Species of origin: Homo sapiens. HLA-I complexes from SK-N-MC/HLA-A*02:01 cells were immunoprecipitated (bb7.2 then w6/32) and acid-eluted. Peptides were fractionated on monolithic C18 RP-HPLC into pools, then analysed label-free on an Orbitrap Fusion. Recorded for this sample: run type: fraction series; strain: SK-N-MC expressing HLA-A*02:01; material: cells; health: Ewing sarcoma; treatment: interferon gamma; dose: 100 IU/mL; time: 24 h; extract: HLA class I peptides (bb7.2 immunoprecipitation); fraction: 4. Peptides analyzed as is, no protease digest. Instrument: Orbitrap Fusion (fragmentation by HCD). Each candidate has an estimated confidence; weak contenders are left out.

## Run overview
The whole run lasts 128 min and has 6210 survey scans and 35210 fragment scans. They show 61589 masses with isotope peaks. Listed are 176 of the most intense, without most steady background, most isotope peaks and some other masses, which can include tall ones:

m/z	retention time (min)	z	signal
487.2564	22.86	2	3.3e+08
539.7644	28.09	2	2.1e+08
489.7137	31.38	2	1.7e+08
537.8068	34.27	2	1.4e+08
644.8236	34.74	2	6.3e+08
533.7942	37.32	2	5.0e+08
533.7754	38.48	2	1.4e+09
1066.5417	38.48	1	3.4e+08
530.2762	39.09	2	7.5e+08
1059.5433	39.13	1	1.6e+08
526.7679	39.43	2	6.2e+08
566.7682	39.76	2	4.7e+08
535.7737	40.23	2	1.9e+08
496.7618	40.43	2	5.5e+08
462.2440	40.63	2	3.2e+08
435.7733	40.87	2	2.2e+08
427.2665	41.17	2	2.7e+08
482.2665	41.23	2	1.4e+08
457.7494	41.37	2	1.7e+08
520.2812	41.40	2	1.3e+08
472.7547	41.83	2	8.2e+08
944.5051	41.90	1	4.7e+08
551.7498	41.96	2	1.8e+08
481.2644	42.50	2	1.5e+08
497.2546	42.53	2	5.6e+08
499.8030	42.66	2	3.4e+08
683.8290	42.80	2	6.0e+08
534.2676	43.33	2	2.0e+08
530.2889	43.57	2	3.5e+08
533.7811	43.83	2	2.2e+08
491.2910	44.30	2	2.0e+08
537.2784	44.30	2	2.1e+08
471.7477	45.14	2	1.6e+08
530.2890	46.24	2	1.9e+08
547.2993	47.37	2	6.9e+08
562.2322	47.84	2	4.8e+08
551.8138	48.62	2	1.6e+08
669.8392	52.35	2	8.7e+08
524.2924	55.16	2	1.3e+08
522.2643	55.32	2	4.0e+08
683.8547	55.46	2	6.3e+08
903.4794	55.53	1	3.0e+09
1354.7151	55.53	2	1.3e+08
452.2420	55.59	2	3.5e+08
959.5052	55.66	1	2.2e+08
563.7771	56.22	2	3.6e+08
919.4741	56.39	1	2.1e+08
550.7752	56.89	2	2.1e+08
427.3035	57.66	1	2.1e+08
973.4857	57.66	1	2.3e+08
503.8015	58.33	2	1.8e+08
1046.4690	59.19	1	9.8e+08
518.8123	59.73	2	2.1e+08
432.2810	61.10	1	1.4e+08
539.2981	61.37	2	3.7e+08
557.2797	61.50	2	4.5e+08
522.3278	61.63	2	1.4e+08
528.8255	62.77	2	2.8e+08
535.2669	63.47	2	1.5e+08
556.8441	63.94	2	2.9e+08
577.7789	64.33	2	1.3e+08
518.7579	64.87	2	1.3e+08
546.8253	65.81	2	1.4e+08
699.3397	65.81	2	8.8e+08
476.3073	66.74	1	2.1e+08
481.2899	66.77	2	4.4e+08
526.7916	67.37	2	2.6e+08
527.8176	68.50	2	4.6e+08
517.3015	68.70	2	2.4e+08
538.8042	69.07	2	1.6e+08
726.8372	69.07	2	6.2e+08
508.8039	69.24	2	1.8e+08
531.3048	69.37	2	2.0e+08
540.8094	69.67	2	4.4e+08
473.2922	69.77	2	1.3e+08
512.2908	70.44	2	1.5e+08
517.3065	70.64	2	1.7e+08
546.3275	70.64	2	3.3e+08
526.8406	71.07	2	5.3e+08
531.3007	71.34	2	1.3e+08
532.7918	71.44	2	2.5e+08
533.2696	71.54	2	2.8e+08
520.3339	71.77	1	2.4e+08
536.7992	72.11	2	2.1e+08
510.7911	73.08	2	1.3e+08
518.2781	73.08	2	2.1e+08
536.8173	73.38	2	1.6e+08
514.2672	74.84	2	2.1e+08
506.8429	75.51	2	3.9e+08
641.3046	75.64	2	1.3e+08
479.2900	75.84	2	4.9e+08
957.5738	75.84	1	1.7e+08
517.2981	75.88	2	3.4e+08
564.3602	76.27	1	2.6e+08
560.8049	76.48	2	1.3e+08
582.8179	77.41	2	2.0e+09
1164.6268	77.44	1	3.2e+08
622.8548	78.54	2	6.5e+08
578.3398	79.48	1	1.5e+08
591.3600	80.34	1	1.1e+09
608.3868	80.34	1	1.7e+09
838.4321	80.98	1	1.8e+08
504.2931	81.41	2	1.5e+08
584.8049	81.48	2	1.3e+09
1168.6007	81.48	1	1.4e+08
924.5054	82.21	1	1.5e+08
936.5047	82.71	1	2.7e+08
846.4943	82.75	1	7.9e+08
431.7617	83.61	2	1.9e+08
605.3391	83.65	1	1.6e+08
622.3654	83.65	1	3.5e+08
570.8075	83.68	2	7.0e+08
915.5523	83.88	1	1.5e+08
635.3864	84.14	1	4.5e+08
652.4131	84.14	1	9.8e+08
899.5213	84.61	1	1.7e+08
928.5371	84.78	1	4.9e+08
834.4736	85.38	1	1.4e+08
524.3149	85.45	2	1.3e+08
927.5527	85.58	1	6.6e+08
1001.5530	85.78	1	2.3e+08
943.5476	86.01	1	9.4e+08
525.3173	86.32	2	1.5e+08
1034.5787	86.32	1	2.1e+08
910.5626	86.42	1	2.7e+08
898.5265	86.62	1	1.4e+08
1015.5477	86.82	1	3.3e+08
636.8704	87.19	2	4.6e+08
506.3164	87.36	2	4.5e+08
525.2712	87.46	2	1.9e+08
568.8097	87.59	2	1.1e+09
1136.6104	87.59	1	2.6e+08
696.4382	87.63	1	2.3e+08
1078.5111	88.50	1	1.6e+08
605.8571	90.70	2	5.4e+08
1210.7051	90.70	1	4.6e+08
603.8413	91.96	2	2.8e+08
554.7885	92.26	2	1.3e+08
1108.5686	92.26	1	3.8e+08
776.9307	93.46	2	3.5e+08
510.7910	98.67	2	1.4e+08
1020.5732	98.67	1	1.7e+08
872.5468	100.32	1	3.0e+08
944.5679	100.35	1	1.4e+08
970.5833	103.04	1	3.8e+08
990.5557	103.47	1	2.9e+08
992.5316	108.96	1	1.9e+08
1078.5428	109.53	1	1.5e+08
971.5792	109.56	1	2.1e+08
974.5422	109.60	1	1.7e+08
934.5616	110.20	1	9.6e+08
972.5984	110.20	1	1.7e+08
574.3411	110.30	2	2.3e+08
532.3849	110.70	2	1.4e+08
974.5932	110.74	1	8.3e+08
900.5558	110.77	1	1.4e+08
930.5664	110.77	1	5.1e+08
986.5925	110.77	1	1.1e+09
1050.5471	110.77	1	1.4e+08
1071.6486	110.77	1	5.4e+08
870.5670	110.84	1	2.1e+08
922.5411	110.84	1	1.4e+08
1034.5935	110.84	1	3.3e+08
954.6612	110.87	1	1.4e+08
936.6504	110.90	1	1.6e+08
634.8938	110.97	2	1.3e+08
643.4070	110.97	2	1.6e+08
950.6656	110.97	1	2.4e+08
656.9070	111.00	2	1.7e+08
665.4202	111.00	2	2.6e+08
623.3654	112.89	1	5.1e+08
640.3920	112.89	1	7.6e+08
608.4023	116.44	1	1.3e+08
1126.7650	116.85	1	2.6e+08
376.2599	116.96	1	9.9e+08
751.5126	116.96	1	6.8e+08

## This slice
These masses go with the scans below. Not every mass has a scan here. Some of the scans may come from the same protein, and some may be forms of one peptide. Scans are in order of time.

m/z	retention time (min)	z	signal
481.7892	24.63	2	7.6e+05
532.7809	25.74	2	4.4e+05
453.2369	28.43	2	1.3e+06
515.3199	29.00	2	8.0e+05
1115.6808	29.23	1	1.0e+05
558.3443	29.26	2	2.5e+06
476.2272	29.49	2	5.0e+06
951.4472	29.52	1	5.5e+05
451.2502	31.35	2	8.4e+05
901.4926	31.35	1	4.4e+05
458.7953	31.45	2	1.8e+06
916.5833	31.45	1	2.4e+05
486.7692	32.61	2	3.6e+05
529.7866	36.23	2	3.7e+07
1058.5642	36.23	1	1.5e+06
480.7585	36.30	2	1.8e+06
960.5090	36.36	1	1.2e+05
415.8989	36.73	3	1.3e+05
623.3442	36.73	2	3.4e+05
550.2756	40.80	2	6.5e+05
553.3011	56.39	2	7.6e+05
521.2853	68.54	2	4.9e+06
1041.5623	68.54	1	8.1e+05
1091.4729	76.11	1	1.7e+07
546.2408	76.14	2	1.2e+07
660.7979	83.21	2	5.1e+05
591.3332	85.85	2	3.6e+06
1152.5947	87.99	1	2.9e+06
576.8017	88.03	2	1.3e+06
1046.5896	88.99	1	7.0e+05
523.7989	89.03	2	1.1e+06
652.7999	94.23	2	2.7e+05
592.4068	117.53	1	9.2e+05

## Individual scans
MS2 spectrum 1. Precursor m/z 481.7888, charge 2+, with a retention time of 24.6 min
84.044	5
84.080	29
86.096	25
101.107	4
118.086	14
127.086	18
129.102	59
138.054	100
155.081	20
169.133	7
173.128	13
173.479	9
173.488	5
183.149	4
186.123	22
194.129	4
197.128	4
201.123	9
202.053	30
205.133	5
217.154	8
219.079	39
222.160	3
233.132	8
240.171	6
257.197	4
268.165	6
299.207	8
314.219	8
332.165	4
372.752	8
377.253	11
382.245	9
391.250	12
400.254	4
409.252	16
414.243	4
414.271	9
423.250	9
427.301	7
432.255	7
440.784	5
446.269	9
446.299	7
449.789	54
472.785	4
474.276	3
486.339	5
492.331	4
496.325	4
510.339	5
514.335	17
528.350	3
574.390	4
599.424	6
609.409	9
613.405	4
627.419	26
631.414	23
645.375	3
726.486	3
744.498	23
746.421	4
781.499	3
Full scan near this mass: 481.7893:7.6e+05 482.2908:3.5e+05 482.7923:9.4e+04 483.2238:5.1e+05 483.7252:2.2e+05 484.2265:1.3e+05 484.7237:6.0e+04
Ions assigned:
84.080: K-NH3 immonium
86.096: L/I immonium
101.107: K immonium
118.086: y1
155.081: b2-CH4SO
217.154: y2
219.079: b2
268.165: b3-CH4SO
299.207: int LGK
314.219: int GKK
332.165: b3
372.752: y7^2
414.243: b8-H2O^2
414.271: y8-CH4SO^2
423.250: b8^2
427.301: int LGKK
446.269: y8^2
446.299: y4
449.789: precursor-CH4SO^2
472.785: precursor-H2O^2
574.390: y5
613.405: y6-H2O
631.414: y6
645.375: b6
726.486: y7-H2O
744.498: y7
746.421: b7
Best match: AM[+15.9949]LGKKTVV
Match confidence: 99%

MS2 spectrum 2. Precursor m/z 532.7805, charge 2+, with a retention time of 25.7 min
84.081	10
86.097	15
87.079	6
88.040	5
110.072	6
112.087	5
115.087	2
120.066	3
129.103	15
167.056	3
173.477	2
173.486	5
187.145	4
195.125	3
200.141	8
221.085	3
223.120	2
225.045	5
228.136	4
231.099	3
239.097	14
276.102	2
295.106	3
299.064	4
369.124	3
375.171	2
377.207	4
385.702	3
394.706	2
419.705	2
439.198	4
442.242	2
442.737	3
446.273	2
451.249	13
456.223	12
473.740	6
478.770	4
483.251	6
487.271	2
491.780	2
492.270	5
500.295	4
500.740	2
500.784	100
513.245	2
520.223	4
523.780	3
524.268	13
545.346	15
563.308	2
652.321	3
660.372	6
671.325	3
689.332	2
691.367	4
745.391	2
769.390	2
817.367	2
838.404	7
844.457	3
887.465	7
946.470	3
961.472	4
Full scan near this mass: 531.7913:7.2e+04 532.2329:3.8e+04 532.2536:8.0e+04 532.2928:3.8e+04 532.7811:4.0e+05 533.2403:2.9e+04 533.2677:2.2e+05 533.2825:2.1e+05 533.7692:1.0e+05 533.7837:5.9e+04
Ions assigned:
86.097: L/I immonium
88.040: D immonium
112.087: R-NH3 immonium
456.223: b4-CH4SO
513.245: b5-CH4SO
520.223: b4
523.780: precursor-H2O^2
524.268: precursor-NH3^2
545.346: y5
660.372: y6
817.367: b7-NH3
844.457: y8-CH4SO
Best match: RM[+15.9949]TDGRTLV
Match confidence: 30%
Another precursor seems to contribute: NLM[+15.9949]QSVKET (2+), giving y1 120.066, b2 228.136, b3 375.171, y5 563.308, b6 689.332, y6 691.367, b8 946.470

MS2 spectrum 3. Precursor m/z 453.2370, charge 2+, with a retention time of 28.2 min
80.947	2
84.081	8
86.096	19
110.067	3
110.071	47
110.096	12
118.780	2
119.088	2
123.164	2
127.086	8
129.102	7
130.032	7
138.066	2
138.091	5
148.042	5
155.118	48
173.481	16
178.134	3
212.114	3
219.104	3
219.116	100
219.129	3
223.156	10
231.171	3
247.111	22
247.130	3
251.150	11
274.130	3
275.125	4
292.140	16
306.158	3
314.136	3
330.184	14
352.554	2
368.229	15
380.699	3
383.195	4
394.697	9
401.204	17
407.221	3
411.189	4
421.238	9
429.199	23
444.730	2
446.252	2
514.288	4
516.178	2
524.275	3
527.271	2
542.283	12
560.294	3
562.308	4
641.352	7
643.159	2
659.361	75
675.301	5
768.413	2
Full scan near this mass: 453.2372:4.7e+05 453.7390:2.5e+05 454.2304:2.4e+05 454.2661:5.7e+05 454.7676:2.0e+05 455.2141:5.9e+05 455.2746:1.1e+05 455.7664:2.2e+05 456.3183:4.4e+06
Ions assigned:
86.096: L/I immonium
110.071: H immonium
219.116: a2
223.156: int HI-CO
231.171: y2
247.111: b2
247.130: int HH-CO
251.150: int HI
275.125: int HH
292.140: int PGH
330.184: y6^2
368.229: y3
394.697: b7^2
421.238: precursor-CH4SO^2
429.199: int PGHH
542.283: int PGHHI
562.308: y5
659.361: y6
675.301: b6
Best match: M[+15.9949]VPGHHIV
Match confidence: 98%

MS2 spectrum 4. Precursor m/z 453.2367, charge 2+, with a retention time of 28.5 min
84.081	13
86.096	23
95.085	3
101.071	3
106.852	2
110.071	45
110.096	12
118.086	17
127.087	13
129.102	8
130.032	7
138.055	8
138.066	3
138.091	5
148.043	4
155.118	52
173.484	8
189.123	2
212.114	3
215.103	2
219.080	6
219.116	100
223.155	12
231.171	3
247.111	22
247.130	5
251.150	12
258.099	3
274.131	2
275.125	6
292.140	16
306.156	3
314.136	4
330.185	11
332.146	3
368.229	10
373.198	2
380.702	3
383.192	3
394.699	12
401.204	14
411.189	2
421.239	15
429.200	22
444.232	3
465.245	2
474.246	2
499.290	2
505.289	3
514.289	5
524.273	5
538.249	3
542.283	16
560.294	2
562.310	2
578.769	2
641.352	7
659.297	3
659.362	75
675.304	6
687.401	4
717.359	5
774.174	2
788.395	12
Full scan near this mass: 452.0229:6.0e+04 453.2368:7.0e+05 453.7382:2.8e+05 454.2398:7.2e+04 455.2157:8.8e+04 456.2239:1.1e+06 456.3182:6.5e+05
The same precursor as scan 3 and at about the same time. The peaks in common include that scan's b2, b6, b7^2, y2, y3, y5, y6 and y6^2.
Ions assigned:
86.096: L/I immonium
110.071: H immonium
118.086: y1
219.116: a2
223.155: int HI-CO
231.171: y2
247.111: b2
247.130: int HH-CO
251.150: int HI
275.125: int HH
292.140: int PGH
330.185: y6^2
332.146: int GHH
368.229: y3
394.699: b7^2
421.239: precursor-CH4SO^2
429.200: int PGHH
444.232: precursor-H2O^2
474.246: b5-CH4SO
505.289: y4
538.249: b5
542.283: int PGHHI
562.310: y5
659.362: y6
675.304: b6
788.395: b7
Best match: M[+15.9949]VPGHHIV
Match confidence: 99%

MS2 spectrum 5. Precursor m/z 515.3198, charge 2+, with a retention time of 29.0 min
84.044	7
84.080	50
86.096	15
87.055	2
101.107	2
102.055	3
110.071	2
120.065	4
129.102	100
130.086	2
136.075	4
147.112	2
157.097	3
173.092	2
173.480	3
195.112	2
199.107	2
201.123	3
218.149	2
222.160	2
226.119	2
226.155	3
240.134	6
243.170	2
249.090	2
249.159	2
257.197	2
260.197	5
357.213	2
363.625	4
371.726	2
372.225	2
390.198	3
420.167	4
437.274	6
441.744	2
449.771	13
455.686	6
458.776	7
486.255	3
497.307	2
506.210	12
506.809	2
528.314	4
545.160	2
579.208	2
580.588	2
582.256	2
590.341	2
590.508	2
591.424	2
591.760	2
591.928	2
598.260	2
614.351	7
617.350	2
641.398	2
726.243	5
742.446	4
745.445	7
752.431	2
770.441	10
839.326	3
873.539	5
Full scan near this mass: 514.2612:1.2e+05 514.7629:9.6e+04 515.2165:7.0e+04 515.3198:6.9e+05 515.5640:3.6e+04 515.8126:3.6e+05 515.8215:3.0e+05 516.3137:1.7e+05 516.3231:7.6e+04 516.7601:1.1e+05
Ions assigned:
84.044: E-H2O immonium
84.080: K-NH3 immonium
86.096: L/I immonium
101.107: K immonium
102.055: E immonium
129.102: a2
157.097: b2
243.170: y2-NH3
257.197: a3
260.197: y2
357.213: int KDI
372.225: int KKD
437.274: y7^2
449.771: b8^2
486.255: int KDIE
506.809: precursor-NH3^2
528.314: b5
617.350: y5
641.398: b6
742.446: a7
745.445: y6
752.431: b7-H2O
770.441: b7
873.539: y7
Best match: GVKKDIEKL
Match confidence: 99%

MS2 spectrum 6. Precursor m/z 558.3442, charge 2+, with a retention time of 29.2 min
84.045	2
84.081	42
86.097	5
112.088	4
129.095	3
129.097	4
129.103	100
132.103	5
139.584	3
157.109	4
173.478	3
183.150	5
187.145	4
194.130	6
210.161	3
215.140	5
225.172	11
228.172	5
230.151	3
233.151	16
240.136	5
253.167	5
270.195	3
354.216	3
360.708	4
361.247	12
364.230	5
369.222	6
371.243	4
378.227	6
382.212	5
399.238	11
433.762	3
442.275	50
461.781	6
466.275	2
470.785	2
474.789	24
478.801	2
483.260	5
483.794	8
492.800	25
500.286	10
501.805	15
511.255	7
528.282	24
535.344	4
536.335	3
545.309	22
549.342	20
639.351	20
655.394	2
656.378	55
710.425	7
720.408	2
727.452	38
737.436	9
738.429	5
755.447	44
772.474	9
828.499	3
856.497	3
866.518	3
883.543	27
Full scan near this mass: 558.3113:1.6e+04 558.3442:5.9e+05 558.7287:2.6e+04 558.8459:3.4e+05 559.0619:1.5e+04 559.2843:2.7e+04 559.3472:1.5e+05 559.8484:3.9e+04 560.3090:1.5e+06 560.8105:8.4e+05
Ions assigned:
84.045: E-H2O immonium
84.081: K-NH3 immonium
86.097: L/I immonium
112.088: R-NH3 immonium
132.103: y1
215.140: y2-H2O
228.172: int KV
230.151: int KT
233.151: y2
253.167: b2-NH3
270.195: b2
361.247: y3
369.222: b6-H2O^2
371.243: a3
378.227: b6^2
382.212: b3-NH3
399.238: b3
433.762: b7-NH3^2
442.275: b7^2
483.794: b8-H2O^2
492.800: b8^2
500.286: a4
511.255: b4-NH3
528.282: b4
549.342: precursor-H2O^2
639.351: b5-NH3
656.378: b5
727.452: a6
737.436: b6-H2O
755.447: b6
866.518: b7-NH3
883.543: b7
Best match: RLEEKVKTL
Match confidence: 99%

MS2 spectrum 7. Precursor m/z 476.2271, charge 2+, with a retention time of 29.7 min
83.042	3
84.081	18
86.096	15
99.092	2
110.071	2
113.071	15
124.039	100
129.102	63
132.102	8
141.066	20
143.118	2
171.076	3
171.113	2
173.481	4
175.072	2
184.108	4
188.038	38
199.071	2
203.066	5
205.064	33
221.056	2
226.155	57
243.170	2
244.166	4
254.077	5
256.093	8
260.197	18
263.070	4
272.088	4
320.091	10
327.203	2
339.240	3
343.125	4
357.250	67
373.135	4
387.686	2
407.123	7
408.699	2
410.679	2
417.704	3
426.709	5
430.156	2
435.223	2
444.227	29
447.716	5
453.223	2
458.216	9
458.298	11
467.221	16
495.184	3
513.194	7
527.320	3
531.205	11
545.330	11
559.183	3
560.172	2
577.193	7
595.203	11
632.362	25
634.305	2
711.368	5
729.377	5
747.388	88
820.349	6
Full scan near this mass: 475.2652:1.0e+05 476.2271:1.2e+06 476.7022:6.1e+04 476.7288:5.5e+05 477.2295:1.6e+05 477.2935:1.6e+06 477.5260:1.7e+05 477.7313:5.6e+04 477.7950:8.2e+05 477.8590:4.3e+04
Ions assigned:
84.081: K-NH3 immonium
86.096: L/I immonium
132.102: y1
141.066: b2-CH4SO
175.072: int SS
203.066: int DS
205.064: b2
226.155: int PK
243.170: y2-NH3
256.093: b3-CH4SO
260.197: y2
263.070: int M[+15.9949]D
320.091: b3
327.203: int TPK
339.240: y3-H2O
343.125: b4-CH4SO
357.250: y3
407.123: b4
410.679: b8^2
430.156: b5-CH4SO
444.227: precursor-CH4SO^2
447.716: y8^2
458.298: y4
467.221: precursor-H2O^2
527.320: y5-H2O
531.205: b6-CH4SO
545.330: y5
577.193: b6-H2O
595.203: b6
632.362: y6
729.377: y7-H2O
747.388: y7
820.349: b8
Best match: GM[+15.9949]DSSTPKL
Match confidence: 99%

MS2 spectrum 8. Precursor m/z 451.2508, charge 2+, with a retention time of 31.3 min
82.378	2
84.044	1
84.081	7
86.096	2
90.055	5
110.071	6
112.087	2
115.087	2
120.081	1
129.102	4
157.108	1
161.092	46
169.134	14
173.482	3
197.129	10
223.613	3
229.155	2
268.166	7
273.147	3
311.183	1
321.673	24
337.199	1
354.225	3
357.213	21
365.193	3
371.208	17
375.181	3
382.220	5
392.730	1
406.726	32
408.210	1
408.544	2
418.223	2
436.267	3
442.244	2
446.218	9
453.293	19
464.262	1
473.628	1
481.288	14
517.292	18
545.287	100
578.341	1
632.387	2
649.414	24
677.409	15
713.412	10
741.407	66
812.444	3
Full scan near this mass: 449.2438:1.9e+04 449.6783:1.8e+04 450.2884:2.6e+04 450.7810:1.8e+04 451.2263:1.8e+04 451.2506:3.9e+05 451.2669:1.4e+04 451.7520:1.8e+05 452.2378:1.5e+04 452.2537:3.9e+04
Ions assigned:
90.055: y1
112.087: R-NH3 immonium
161.092: y2
169.134: int VP-CO
197.129: int VP
223.613: b4^2
268.166: int AVP
273.147: b5^2
311.183: b3-CH4SO
321.673: b6^2
357.213: y4
371.208: b7^2
375.181: b3
382.220: b4-CH4SO
406.726: b8^2
418.223: a4
442.244: precursor-H2O^2
446.218: b4
481.288: b5-CH4SO
517.292: a5
545.287: b5
578.341: b6-CH4SO
677.409: b7-CH4SO
713.412: a7
741.407: b7
812.444: b8
Best match: RM[+15.9949]AAVPVAA
Match confidence: 99%

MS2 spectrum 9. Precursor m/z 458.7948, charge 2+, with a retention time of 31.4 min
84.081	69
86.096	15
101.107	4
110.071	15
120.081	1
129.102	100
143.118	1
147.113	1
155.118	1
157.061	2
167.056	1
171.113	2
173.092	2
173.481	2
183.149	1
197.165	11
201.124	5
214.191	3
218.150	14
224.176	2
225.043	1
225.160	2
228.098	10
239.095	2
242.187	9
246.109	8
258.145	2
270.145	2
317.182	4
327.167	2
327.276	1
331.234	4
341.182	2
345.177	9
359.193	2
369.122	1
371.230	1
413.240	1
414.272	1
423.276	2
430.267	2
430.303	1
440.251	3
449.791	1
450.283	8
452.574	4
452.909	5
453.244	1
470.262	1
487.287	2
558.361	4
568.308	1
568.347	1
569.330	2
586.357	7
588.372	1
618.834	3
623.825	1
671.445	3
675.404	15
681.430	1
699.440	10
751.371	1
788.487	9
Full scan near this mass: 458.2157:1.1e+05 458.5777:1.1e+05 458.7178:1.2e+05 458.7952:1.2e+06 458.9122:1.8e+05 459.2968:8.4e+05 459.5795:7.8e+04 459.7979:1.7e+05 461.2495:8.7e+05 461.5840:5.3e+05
Ions assigned:
84.081: K-NH3 immonium
86.096: L/I immonium
101.107: a1
201.124: y2-NH3
214.191: a2
218.150: y2
224.176: b2-H2O
225.160: b2-NH3
228.098: int SSA-H2O
242.187: b2
246.109: int SSA
258.145: int SAV
331.234: y3
345.177: int SSAV
359.193: int ISSA
371.230: int SAVL
414.272: b8^2
430.303: y4
449.791: precursor-H2O^2
450.283: precursor-NH3^2
470.262: b5-NH3
487.287: b5
558.361: a6
568.347: b6-H2O
569.330: b6-NH3
586.357: b6
588.372: y6
671.445: a7
675.404: y7
681.430: b7-H2O
699.440: b7
788.487: y8
Best match: KISSAVLKA
Match confidence: 99%

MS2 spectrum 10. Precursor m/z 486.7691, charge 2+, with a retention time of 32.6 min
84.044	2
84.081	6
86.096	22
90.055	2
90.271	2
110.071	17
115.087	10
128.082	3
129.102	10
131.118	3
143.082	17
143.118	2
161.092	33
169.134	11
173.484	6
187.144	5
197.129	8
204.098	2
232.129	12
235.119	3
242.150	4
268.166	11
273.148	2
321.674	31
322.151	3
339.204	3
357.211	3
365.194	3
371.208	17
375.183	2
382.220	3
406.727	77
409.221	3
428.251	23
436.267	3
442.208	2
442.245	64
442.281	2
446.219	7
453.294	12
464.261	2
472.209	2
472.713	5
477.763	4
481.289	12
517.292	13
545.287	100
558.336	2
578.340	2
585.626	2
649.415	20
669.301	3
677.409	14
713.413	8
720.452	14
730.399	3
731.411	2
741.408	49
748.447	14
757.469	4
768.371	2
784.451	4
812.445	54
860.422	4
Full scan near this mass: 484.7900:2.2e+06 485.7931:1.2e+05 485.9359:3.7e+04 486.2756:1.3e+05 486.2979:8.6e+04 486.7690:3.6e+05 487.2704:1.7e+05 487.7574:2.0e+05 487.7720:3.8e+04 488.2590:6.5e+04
Relative to scan 8, this peptide measures about 71.04 Da heavier. Shared peaks include that scan's b5^2, b6^2, b7, b7^2, b8, b8^2, y1 and y2. Shifted by that mass: scan 8's y4 to 428.251 (y5 here).
Ions assigned:
90.055: y1
143.082: y2-H2O
161.092: y2
169.134: int VP-CO
197.129: int VP
232.129: y3
242.150: int AAV
268.166: int AVP
273.148: b5^2
321.674: b6^2
339.204: int AAVP
371.208: b7^2
375.183: b3
382.220: b4-CH4SO
406.727: b8^2
428.251: y5
442.245: b9^2
446.219: b4
477.763: precursor-H2O^2
481.289: b5-CH4SO
517.292: a5
545.287: b5
578.340: b6-CH4SO
677.409: b7-CH4SO
713.413: a7
741.408: b7
748.447: b8-CH4SO
784.451: a8
812.445: b8
Best match: RM[+15.9949]AAVPVAAA
Match confidence: 99%

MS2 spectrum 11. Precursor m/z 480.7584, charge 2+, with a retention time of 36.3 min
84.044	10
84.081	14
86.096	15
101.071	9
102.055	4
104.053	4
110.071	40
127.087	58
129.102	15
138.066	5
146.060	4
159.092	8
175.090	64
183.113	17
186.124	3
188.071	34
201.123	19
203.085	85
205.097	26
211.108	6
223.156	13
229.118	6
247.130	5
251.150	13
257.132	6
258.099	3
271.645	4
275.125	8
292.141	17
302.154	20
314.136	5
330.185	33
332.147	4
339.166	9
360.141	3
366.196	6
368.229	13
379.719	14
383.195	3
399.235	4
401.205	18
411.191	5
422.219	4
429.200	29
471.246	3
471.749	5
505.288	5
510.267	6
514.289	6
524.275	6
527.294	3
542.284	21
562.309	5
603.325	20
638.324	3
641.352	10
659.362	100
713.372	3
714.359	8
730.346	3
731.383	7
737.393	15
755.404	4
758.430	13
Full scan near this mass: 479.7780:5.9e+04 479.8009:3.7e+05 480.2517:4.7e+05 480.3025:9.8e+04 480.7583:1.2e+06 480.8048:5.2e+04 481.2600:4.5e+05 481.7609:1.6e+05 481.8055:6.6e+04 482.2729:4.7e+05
Against scan 3, the neutral mass is about 55.04 Da heavier. The peaks in common include that scan's y3, y5, y6 and y6^2. Shifted by that mass, divided by the ion's charge: that scan's b2 to 302.154 (b3 here), b6 to 730.346 (b7 here), b7^2 to 422.219 (b8^2 here).
Ions assigned:
86.096: L/I immonium
104.053: M immonium
110.071: H immonium
175.090: a2
203.085: b2
223.156: int HI-CO
247.130: int HH-CO
251.150: int HI
275.125: int HH
292.141: int PGH
302.154: b3
330.185: y6^2
332.147: int GHH
368.229: y3
379.719: y7^2
422.219: b8^2
429.200: int PGHH
471.749: precursor-H2O^2
505.288: y4
542.284: int PGHHI
562.309: y5
659.362: y6
730.346: b7
758.430: y7
Best match: AMVPGHHIV
Match confidence: 99%

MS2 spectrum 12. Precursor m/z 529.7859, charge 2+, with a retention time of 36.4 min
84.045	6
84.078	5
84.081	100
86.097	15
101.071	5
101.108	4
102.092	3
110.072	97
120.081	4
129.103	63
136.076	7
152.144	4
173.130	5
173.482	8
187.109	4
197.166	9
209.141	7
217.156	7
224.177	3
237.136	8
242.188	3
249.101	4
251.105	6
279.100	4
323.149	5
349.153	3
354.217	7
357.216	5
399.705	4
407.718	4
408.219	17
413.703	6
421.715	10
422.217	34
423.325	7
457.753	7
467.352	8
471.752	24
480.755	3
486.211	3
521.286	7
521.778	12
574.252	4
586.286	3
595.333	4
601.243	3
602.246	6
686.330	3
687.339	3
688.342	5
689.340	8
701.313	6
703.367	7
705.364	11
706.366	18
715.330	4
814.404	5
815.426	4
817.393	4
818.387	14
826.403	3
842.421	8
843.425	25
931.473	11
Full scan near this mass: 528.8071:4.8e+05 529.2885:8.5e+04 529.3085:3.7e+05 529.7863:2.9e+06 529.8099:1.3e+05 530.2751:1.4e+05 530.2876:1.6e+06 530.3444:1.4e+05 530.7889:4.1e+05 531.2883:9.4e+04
Ions assigned:
84.045: Q-NH3 immonium
84.081: K-NH3 immonium
86.097: L/I immonium
101.071: Q immonium
101.108: a1
110.072: H immonium
136.076: Y immonium
217.156: y2
224.177: b2-H2O
242.188: b2
323.149: int GQH
349.153: int YGQ
354.217: y3
357.216: b3
421.715: b7^2
422.217: int GQHV
486.211: int YGQH
688.342: b6-NH3
705.364: b6
817.393: y7
842.421: b7
Best match: KLDYGQHVV
Match confidence: 99%

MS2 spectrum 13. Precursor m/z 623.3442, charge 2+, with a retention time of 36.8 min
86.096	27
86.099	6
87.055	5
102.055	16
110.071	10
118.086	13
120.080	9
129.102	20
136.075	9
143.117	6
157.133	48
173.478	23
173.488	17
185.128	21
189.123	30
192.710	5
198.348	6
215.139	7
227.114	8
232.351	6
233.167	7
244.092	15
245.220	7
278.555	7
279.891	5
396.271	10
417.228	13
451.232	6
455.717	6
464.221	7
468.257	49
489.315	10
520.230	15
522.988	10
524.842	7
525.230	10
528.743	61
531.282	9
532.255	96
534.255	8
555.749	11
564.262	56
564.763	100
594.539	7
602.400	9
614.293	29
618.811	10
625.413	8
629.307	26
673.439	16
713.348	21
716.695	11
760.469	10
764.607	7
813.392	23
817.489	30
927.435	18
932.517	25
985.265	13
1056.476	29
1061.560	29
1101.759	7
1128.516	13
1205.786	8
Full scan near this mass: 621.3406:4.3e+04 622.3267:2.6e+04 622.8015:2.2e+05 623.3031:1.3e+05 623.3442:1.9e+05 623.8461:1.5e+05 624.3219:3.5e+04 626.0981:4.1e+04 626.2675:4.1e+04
Ions assigned:
86.096: L/I immonium
102.055: E immonium
118.086: y1
157.133: a2
185.128: b2
489.315: y4
531.282: y10^2
602.400: y5
673.439: y6
760.469: y7
817.489: y8
932.517: y9
1061.560: y10
Best match: ALEDGSALSRKV
Match confidence: 99%
Another precursor seems to contribute: RLM[+15.9949]DPPSNEAV (2+), giving y2 189.123, b3 417.228, b4 532.255, b5 629.307, y7 713.348, b7 813.392, b8 927.435, b9 1056.476

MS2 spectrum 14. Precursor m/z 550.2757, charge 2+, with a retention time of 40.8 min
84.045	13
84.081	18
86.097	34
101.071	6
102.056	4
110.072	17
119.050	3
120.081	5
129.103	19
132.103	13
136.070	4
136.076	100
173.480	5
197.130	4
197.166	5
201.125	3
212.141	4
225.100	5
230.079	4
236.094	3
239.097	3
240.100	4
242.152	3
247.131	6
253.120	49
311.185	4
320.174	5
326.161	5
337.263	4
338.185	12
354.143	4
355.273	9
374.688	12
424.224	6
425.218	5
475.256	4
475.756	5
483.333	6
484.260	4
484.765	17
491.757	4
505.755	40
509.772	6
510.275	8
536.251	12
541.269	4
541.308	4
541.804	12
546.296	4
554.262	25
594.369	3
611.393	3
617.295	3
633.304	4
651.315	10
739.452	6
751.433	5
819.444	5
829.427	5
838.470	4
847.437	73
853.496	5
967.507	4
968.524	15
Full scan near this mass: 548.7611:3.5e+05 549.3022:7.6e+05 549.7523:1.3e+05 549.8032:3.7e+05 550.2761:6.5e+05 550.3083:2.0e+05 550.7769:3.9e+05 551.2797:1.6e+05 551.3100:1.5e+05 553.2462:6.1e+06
Ions assigned:
84.045: E-H2O immonium
86.097: L/I immonium
102.056: E immonium
110.072: H immonium
136.076: Y immonium
197.130: int PV
201.125: b2
225.100: int HS
253.120: y2
320.174: b3-H2O
326.161: b6^2
338.185: b3
354.143: int HSE
374.688: b7^2
424.224: b8^2
425.218: b4
505.755: b9^2
536.251: b5-H2O
541.269: precursor-H2O^2
546.296: y5
554.262: b5
633.304: b6-H2O
651.315: b6
819.444: a8
829.427: b8-H2O
847.437: b8
Best match: SLHSEPPVYA
Match confidence: 99%
Another precursor seems to contribute: KLLQQQNDI (2+), giving y1 132.103, y2 247.131, b3 355.273, b4 483.333, b5 611.393, y5 617.295, b6 739.452, b7 853.496, b8 968.524

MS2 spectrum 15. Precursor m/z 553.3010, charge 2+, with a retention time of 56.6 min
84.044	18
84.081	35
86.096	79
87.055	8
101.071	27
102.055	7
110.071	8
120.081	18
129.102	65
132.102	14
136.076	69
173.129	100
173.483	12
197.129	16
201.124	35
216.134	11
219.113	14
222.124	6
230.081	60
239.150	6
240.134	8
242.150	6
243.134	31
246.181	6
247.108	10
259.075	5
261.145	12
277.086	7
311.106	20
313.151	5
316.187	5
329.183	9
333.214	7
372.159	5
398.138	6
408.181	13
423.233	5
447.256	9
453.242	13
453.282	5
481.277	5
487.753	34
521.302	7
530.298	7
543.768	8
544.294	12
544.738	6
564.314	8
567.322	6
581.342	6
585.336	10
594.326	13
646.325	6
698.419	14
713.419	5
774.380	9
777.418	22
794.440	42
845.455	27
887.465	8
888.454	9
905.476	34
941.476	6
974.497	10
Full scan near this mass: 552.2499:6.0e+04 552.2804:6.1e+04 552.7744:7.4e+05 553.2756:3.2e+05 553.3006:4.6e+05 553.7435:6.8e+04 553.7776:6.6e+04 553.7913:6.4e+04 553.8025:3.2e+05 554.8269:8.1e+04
Ions assigned:
84.044: E-H2O immonium
84.081: K-NH3 immonium
86.096: L/I immonium
101.071: Q immonium
102.055: E immonium
132.102: y1
173.129: a2
201.124: b2
242.150: int LQ
243.134: y2-H2O
259.075: int M[+15.9949]E-H2O
261.145: y2
277.086: int M[+15.9949]E
329.183: b3
408.181: y3
423.233: b7^2
453.242: y7^2
487.753: b8^2
521.302: precursor-CH4SO^2
544.294: precursor-H2O^2
567.322: b5-H2O
585.336: b5
698.419: b6
713.419: y6-CH4SO
777.418: y6
845.455: b7
887.465: y7-H2O
888.454: y7-NH3
905.476: y7
974.497: b8
Best match: SLQKQLM[+15.9949]EL
Match confidence: 99%

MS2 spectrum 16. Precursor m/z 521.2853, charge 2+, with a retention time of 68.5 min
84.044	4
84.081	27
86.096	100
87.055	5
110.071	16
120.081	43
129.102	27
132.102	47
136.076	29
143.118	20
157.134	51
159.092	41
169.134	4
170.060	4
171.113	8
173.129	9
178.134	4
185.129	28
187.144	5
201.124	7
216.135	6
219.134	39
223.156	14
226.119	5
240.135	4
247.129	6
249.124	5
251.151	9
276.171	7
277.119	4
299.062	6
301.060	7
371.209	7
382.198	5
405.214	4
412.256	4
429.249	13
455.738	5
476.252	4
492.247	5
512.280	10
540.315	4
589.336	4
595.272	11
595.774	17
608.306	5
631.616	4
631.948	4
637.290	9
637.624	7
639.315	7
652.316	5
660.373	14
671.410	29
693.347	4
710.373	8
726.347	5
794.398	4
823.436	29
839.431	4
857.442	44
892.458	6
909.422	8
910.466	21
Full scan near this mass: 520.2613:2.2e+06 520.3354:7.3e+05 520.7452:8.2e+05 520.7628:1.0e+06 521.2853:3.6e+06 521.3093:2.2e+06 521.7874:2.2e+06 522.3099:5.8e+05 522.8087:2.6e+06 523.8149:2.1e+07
Ions assigned:
84.044: E-H2O immonium
84.081: K-NH3 immonium
86.096: L/I immonium
120.081: F immonium
132.102: y1
136.076: Y immonium
157.134: a2
185.129: b2
201.124: y2-H2O
219.134: y2
276.171: int FK
382.198: y3
405.214: int FKE
455.738: b8^2
476.252: int FKEA
492.247: int KEAY
512.280: precursor-H2O^2
589.336: b5
660.373: b6
693.347: y6-NH3
710.373: y6
823.436: b7
839.431: y7-H2O
857.442: y7
892.458: b8-H2O
910.466: b8
Best match: ALFKEAYSL
Match confidence: 99%

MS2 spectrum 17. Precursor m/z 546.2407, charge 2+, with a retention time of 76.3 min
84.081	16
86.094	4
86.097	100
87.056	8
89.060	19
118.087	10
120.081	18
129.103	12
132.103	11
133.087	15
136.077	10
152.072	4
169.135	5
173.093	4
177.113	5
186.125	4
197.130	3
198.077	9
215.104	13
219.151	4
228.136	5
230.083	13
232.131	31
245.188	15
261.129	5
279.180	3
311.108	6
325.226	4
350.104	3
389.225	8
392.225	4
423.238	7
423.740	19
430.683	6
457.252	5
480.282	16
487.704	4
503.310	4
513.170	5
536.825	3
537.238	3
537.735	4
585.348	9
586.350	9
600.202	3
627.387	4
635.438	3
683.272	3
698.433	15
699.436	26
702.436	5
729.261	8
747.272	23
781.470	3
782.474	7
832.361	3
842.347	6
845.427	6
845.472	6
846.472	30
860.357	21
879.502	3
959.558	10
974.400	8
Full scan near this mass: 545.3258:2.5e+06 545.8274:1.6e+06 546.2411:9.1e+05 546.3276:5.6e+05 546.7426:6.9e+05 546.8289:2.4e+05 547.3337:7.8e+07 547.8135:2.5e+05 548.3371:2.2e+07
Ions assigned:
86.097: L/I immonium
87.056: N immonium
118.087: y1
120.081: F immonium
136.077: Y immonium
215.104: y2-NH3
228.136: int IN
232.131: y2
311.108: b2
350.104: int M[+15.9949]SD
513.170: b4
537.238: precursor-H2O^2
537.735: precursor-NH3^2
600.202: b5
683.272: b6-CH4SO
729.261: b6-H2O
747.272: b6
832.361: a7
842.347: b7-H2O
860.357: b7
974.400: b8
Best match: YM[+15.9949]SDSFINV
Match confidence: 99%

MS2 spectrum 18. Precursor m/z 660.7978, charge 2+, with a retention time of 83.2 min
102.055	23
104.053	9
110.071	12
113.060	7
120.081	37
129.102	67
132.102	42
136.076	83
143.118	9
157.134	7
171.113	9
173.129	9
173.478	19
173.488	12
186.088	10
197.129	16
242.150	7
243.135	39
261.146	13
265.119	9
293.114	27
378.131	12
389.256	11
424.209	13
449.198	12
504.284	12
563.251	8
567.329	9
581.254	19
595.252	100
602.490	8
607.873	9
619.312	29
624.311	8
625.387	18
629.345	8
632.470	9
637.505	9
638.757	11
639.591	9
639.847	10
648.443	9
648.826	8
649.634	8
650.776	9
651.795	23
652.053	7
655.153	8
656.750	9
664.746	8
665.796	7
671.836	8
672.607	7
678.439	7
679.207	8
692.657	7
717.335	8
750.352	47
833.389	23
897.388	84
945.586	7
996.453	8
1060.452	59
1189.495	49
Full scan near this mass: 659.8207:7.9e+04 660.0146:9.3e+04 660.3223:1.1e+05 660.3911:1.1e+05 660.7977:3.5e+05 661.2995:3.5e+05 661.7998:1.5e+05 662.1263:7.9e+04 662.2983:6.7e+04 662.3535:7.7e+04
Ions assigned:
102.055: E immonium
104.053: M immonium
120.081: F immonium
132.102: y1
136.076: Y immonium
243.135: y2-H2O
261.146: y2
265.119: int YE-CO
293.114: int YE
378.131: int FDD
389.256: b3
424.209: y3
449.198: b7^2
504.284: b4
595.252: b9^2
619.312: b5
651.795: precursor-H2O^2
750.352: b6
833.389: b7-CH4SO
897.388: b7
996.453: b8-CH4SO
1060.452: b8
1189.495: b9
Best match: KLFDDMM[+15.9949]YEL
Match confidence: 98%

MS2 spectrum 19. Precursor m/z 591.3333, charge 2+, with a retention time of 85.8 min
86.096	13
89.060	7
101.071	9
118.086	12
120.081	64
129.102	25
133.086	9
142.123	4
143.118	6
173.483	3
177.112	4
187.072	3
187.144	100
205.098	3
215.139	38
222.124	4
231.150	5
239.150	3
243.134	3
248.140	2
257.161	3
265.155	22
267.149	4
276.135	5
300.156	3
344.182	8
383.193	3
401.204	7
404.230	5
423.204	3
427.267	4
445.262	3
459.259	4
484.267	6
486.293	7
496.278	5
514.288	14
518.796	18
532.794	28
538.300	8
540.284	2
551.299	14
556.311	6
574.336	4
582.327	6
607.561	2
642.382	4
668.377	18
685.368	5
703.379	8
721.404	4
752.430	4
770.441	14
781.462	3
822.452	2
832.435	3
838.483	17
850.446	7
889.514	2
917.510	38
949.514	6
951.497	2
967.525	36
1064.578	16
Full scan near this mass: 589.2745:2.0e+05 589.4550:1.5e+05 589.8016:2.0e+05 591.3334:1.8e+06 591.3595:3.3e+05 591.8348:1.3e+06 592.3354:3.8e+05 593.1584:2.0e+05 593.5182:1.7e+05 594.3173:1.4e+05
Ions assigned:
86.096: L/I immonium
101.071: Q immonium
118.086: y1
120.081: F immonium
187.072: int EG
187.144: a2
215.139: b2
243.134: int LE
248.140: int QF-CO
257.161: int KQ
265.155: y2
276.135: int QF
300.156: int LEG
344.182: b3
383.193: b4-H2O
401.204: b4
404.230: int KQF
423.204: int QFF
427.267: int GIKQ
459.259: b8^2
484.267: y8^2
486.293: a5
496.278: b5-H2O
514.288: b5
532.794: b9^2
540.284: y4
551.299: int KQFF
582.327: precursor-H2O^2
642.382: b6
668.377: y5
752.430: b7-H2O
770.441: b7
781.462: y6
838.483: y7
889.514: a8
917.510: b8
949.514: y8-H2O
967.525: y8
1064.578: b9
Best match: TLEGIKQFFV
Match confidence: 99%

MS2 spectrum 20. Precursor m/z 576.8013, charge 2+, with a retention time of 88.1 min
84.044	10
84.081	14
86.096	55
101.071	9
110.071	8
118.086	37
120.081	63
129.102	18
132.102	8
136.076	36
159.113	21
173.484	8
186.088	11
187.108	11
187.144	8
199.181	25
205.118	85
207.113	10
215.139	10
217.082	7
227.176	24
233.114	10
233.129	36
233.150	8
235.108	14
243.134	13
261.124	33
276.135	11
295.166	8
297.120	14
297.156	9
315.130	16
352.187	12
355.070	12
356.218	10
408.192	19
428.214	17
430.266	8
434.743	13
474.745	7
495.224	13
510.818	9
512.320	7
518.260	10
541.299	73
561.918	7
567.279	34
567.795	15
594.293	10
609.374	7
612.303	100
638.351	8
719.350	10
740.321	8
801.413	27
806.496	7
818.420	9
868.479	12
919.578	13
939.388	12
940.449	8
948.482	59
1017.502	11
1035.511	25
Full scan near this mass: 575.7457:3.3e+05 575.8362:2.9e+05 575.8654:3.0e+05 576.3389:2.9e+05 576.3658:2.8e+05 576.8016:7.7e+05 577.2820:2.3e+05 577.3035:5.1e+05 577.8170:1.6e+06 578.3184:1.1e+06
Ions assigned:
84.044: E-H2O immonium
86.096: L/I immonium
101.071: Q immonium
118.086: y1
120.081: F immonium
136.076: Y immonium
186.088: int GQ
187.108: y2-H2O
199.181: a2
205.118: y2
207.113: int FS-CO
215.139: int LE-CO
227.176: b2
233.129: int PY-CO
235.108: int FS
243.134: int LE
261.124: int PY
297.120: int EGQ-H2O
315.130: int EGQ
352.187: y3
356.218: b3
408.192: int PYF
428.214: int LEGQ
495.224: int PYFS
541.299: b5
567.795: precursor-H2O^2
594.293: y5-H2O
612.303: y5
638.351: b6
801.413: b7
948.482: b8
1017.502: b9-H2O
1035.511: b9
Best match: ILEGQPYFSV
Match confidence: 99%

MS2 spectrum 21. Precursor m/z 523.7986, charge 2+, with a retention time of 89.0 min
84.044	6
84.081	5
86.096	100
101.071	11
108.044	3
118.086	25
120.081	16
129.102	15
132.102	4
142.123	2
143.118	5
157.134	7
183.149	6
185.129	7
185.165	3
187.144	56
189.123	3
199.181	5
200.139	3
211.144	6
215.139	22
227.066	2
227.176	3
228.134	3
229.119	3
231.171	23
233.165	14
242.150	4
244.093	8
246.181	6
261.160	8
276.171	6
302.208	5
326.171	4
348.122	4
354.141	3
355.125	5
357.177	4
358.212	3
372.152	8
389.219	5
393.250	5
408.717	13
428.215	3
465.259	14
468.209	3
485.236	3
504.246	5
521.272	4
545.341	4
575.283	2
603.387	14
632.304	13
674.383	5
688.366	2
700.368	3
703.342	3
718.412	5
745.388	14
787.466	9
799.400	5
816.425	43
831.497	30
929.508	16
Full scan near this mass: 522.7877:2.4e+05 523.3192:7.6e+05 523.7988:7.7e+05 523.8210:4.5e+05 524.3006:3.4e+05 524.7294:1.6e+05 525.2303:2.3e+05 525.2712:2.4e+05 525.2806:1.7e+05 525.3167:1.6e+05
Ions assigned:
84.044: Q-NH3 immonium
86.096: L/I immonium
101.071: Q immonium
118.086: y1
120.081: F immonium
157.134: int IA-CO
185.129: int IA
231.171: y2
233.165: a2
242.150: int IQ
244.093: int QD
261.160: b2
302.208: y3
357.177: int IQD
372.152: int QDQ
389.219: b3
428.215: int DQIA
485.236: int IQDQ
504.246: b4
632.304: b5
745.388: b6
799.400: b7-NH3
816.425: b7
929.508: b8
Best match: FIQDQIALV
Match confidence: 99%

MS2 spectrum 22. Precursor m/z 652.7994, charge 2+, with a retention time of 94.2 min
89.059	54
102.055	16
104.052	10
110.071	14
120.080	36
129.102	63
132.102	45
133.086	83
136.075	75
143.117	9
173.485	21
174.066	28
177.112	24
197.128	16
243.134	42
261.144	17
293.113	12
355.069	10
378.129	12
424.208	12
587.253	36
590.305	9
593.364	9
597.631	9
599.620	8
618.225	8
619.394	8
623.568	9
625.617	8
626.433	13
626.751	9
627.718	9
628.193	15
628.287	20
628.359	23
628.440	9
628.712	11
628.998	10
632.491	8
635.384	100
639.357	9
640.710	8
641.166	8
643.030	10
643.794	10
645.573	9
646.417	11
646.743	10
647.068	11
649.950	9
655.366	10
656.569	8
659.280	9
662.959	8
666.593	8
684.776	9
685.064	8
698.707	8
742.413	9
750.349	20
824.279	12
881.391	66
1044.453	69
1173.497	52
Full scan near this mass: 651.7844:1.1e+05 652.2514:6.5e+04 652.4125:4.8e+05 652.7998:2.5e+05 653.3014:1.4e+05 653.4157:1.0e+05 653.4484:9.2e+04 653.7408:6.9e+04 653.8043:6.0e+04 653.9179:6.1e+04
Compared with scan 18, this peptide measures about 16.00 Da lighter. Shared peaks include that scan's b6, y1, y2 and y3. Moved by the same mass, divided by the ion's charge: scan 18's b7 to 881.391, b8 to 1044.453, b9 to 1173.497, b9^2 to 587.253.
Ions assigned:
102.055: E immonium
104.052: M immonium
120.080: F immonium
132.102: y1
136.075: Y immonium
243.134: y2-H2O
261.144: y2
378.129: int FDD
424.208: y3
587.253: b9^2
643.794: precursor-H2O^2
750.349: b6
881.391: b7
1044.453: b8
1173.497: b9
Best match: KLFDDMMYEL
Match confidence: 90%

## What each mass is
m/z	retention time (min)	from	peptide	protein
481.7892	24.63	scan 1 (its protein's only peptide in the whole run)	AM[+15.9949]LGKKTVV	YEATS4 (rests on one peptide)
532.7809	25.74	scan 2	RM[+15.9949]TDGRTLV (only a guess)	NAA38, if the peptide is right
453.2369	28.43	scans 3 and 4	M[+15.9949]VPGHHIV	NAA38
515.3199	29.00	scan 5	GVKKDIEKL	CDC7
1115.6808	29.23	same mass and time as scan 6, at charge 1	RLEEKVKTL	JUN (or a close relative)
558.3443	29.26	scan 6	RLEEKVKTL	JUN (or a close relative)
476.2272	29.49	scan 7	GM[+15.9949]DSSTPKL	CDC7
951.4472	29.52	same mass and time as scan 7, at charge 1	GM[+15.9949]DSSTPKL	CDC7
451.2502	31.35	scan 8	RM[+15.9949]AAVPVAA	CYREN
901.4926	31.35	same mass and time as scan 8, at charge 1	RM[+15.9949]AAVPVAA	CYREN
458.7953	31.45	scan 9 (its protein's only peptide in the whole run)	KISSAVLKA	NDUFA8 (rests on one peptide)
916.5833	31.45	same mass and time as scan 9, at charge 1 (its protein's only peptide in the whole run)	KISSAVLKA	NDUFA8 (rests on one peptide)
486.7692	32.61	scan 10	RM[+15.9949]AAVPVAAA	CYREN
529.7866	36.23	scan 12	KLDYGQHVV	EIF4A3
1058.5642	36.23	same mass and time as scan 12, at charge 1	KLDYGQHVV	EIF4A3
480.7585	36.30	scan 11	AMVPGHHIV	NAA38
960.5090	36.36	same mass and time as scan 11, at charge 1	AMVPGHHIV	NAA38
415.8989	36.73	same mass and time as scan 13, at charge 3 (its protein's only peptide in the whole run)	ALEDGSALSRKV	RC3H1 (or a close relative) (rests on one peptide)
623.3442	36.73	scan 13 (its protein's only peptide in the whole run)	ALEDGSALSRKV	RC3H1 (or a close relative) (rests on one peptide)
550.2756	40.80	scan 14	SLHSEPPVYA	JUN
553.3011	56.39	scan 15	SLQKQLM[+15.9949]EL	FIRRM
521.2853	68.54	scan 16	ALFKEAYSL	FIRRM
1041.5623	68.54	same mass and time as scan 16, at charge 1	ALFKEAYSL	FIRRM
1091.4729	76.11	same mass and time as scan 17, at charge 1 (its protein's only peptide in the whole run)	YM[+15.9949]SDSFINV	GPATCH11 (rests on one peptide)
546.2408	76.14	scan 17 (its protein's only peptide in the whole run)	YM[+15.9949]SDSFINV	GPATCH11 (rests on one peptide)
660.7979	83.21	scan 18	KLFDDMM[+15.9949]YEL	FIRRM
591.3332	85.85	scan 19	TLEGIKQFFV	EIF4A3
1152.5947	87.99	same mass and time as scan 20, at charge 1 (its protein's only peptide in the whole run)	ILEGQPYFSV	CDH11 (rests on one peptide)
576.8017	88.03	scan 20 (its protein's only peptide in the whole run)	ILEGQPYFSV	CDH11 (rests on one peptide)
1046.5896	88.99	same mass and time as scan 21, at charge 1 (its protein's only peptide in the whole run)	FIQDQIALV	PRADC1 (rests on one peptide)
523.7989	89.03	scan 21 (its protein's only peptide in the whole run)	FIQDQIALV	PRADC1 (rests on one peptide)
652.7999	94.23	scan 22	KLFDDMMYEL	FIRRM
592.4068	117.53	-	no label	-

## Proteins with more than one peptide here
- Scans 3, 4 and 11: 2 peptides of N-alpha-acetyltransferase 38, NatC auxiliary subunit (NAA38, Q9BRA0). These scans cover residues 102-110 of its 125 residues. Scan 2 may belong here too.
- Scans 5 and 7: 2 peptides of Cell division cycle 7-related protein kinase (CDC7, O00311). These scans cover residues 39-47 and 467-475 of its 574 residues.
- Scans 6 and 14: 2 peptides of Transcription factor Jun (JUN, P05412). These scans cover residues 162-171 and 279-287 of its 331 residues. 1 of the peptides could also come from a close relative.
- Scans 8 and 10: 2 peptides of Cell cycle regulator of non-homologous end joining (CYREN, Q9BWK5). These scans cover residues 36-45 of its 157 residues.
- Scans 12 and 19: 2 peptides of Eukaryotic initiation factor 4A-III (EIF4A3, P38919). These scans cover residues 152-160 and 247-256 of its 411 residues.
- Scans 15, 16, 18 and 22: 3 peptides of FIGNL1-interacting regulator of recombination and mitosis (FIRRM, Q9NSG2). These scans cover residues 25-34 and 123-138 of its 853 residues.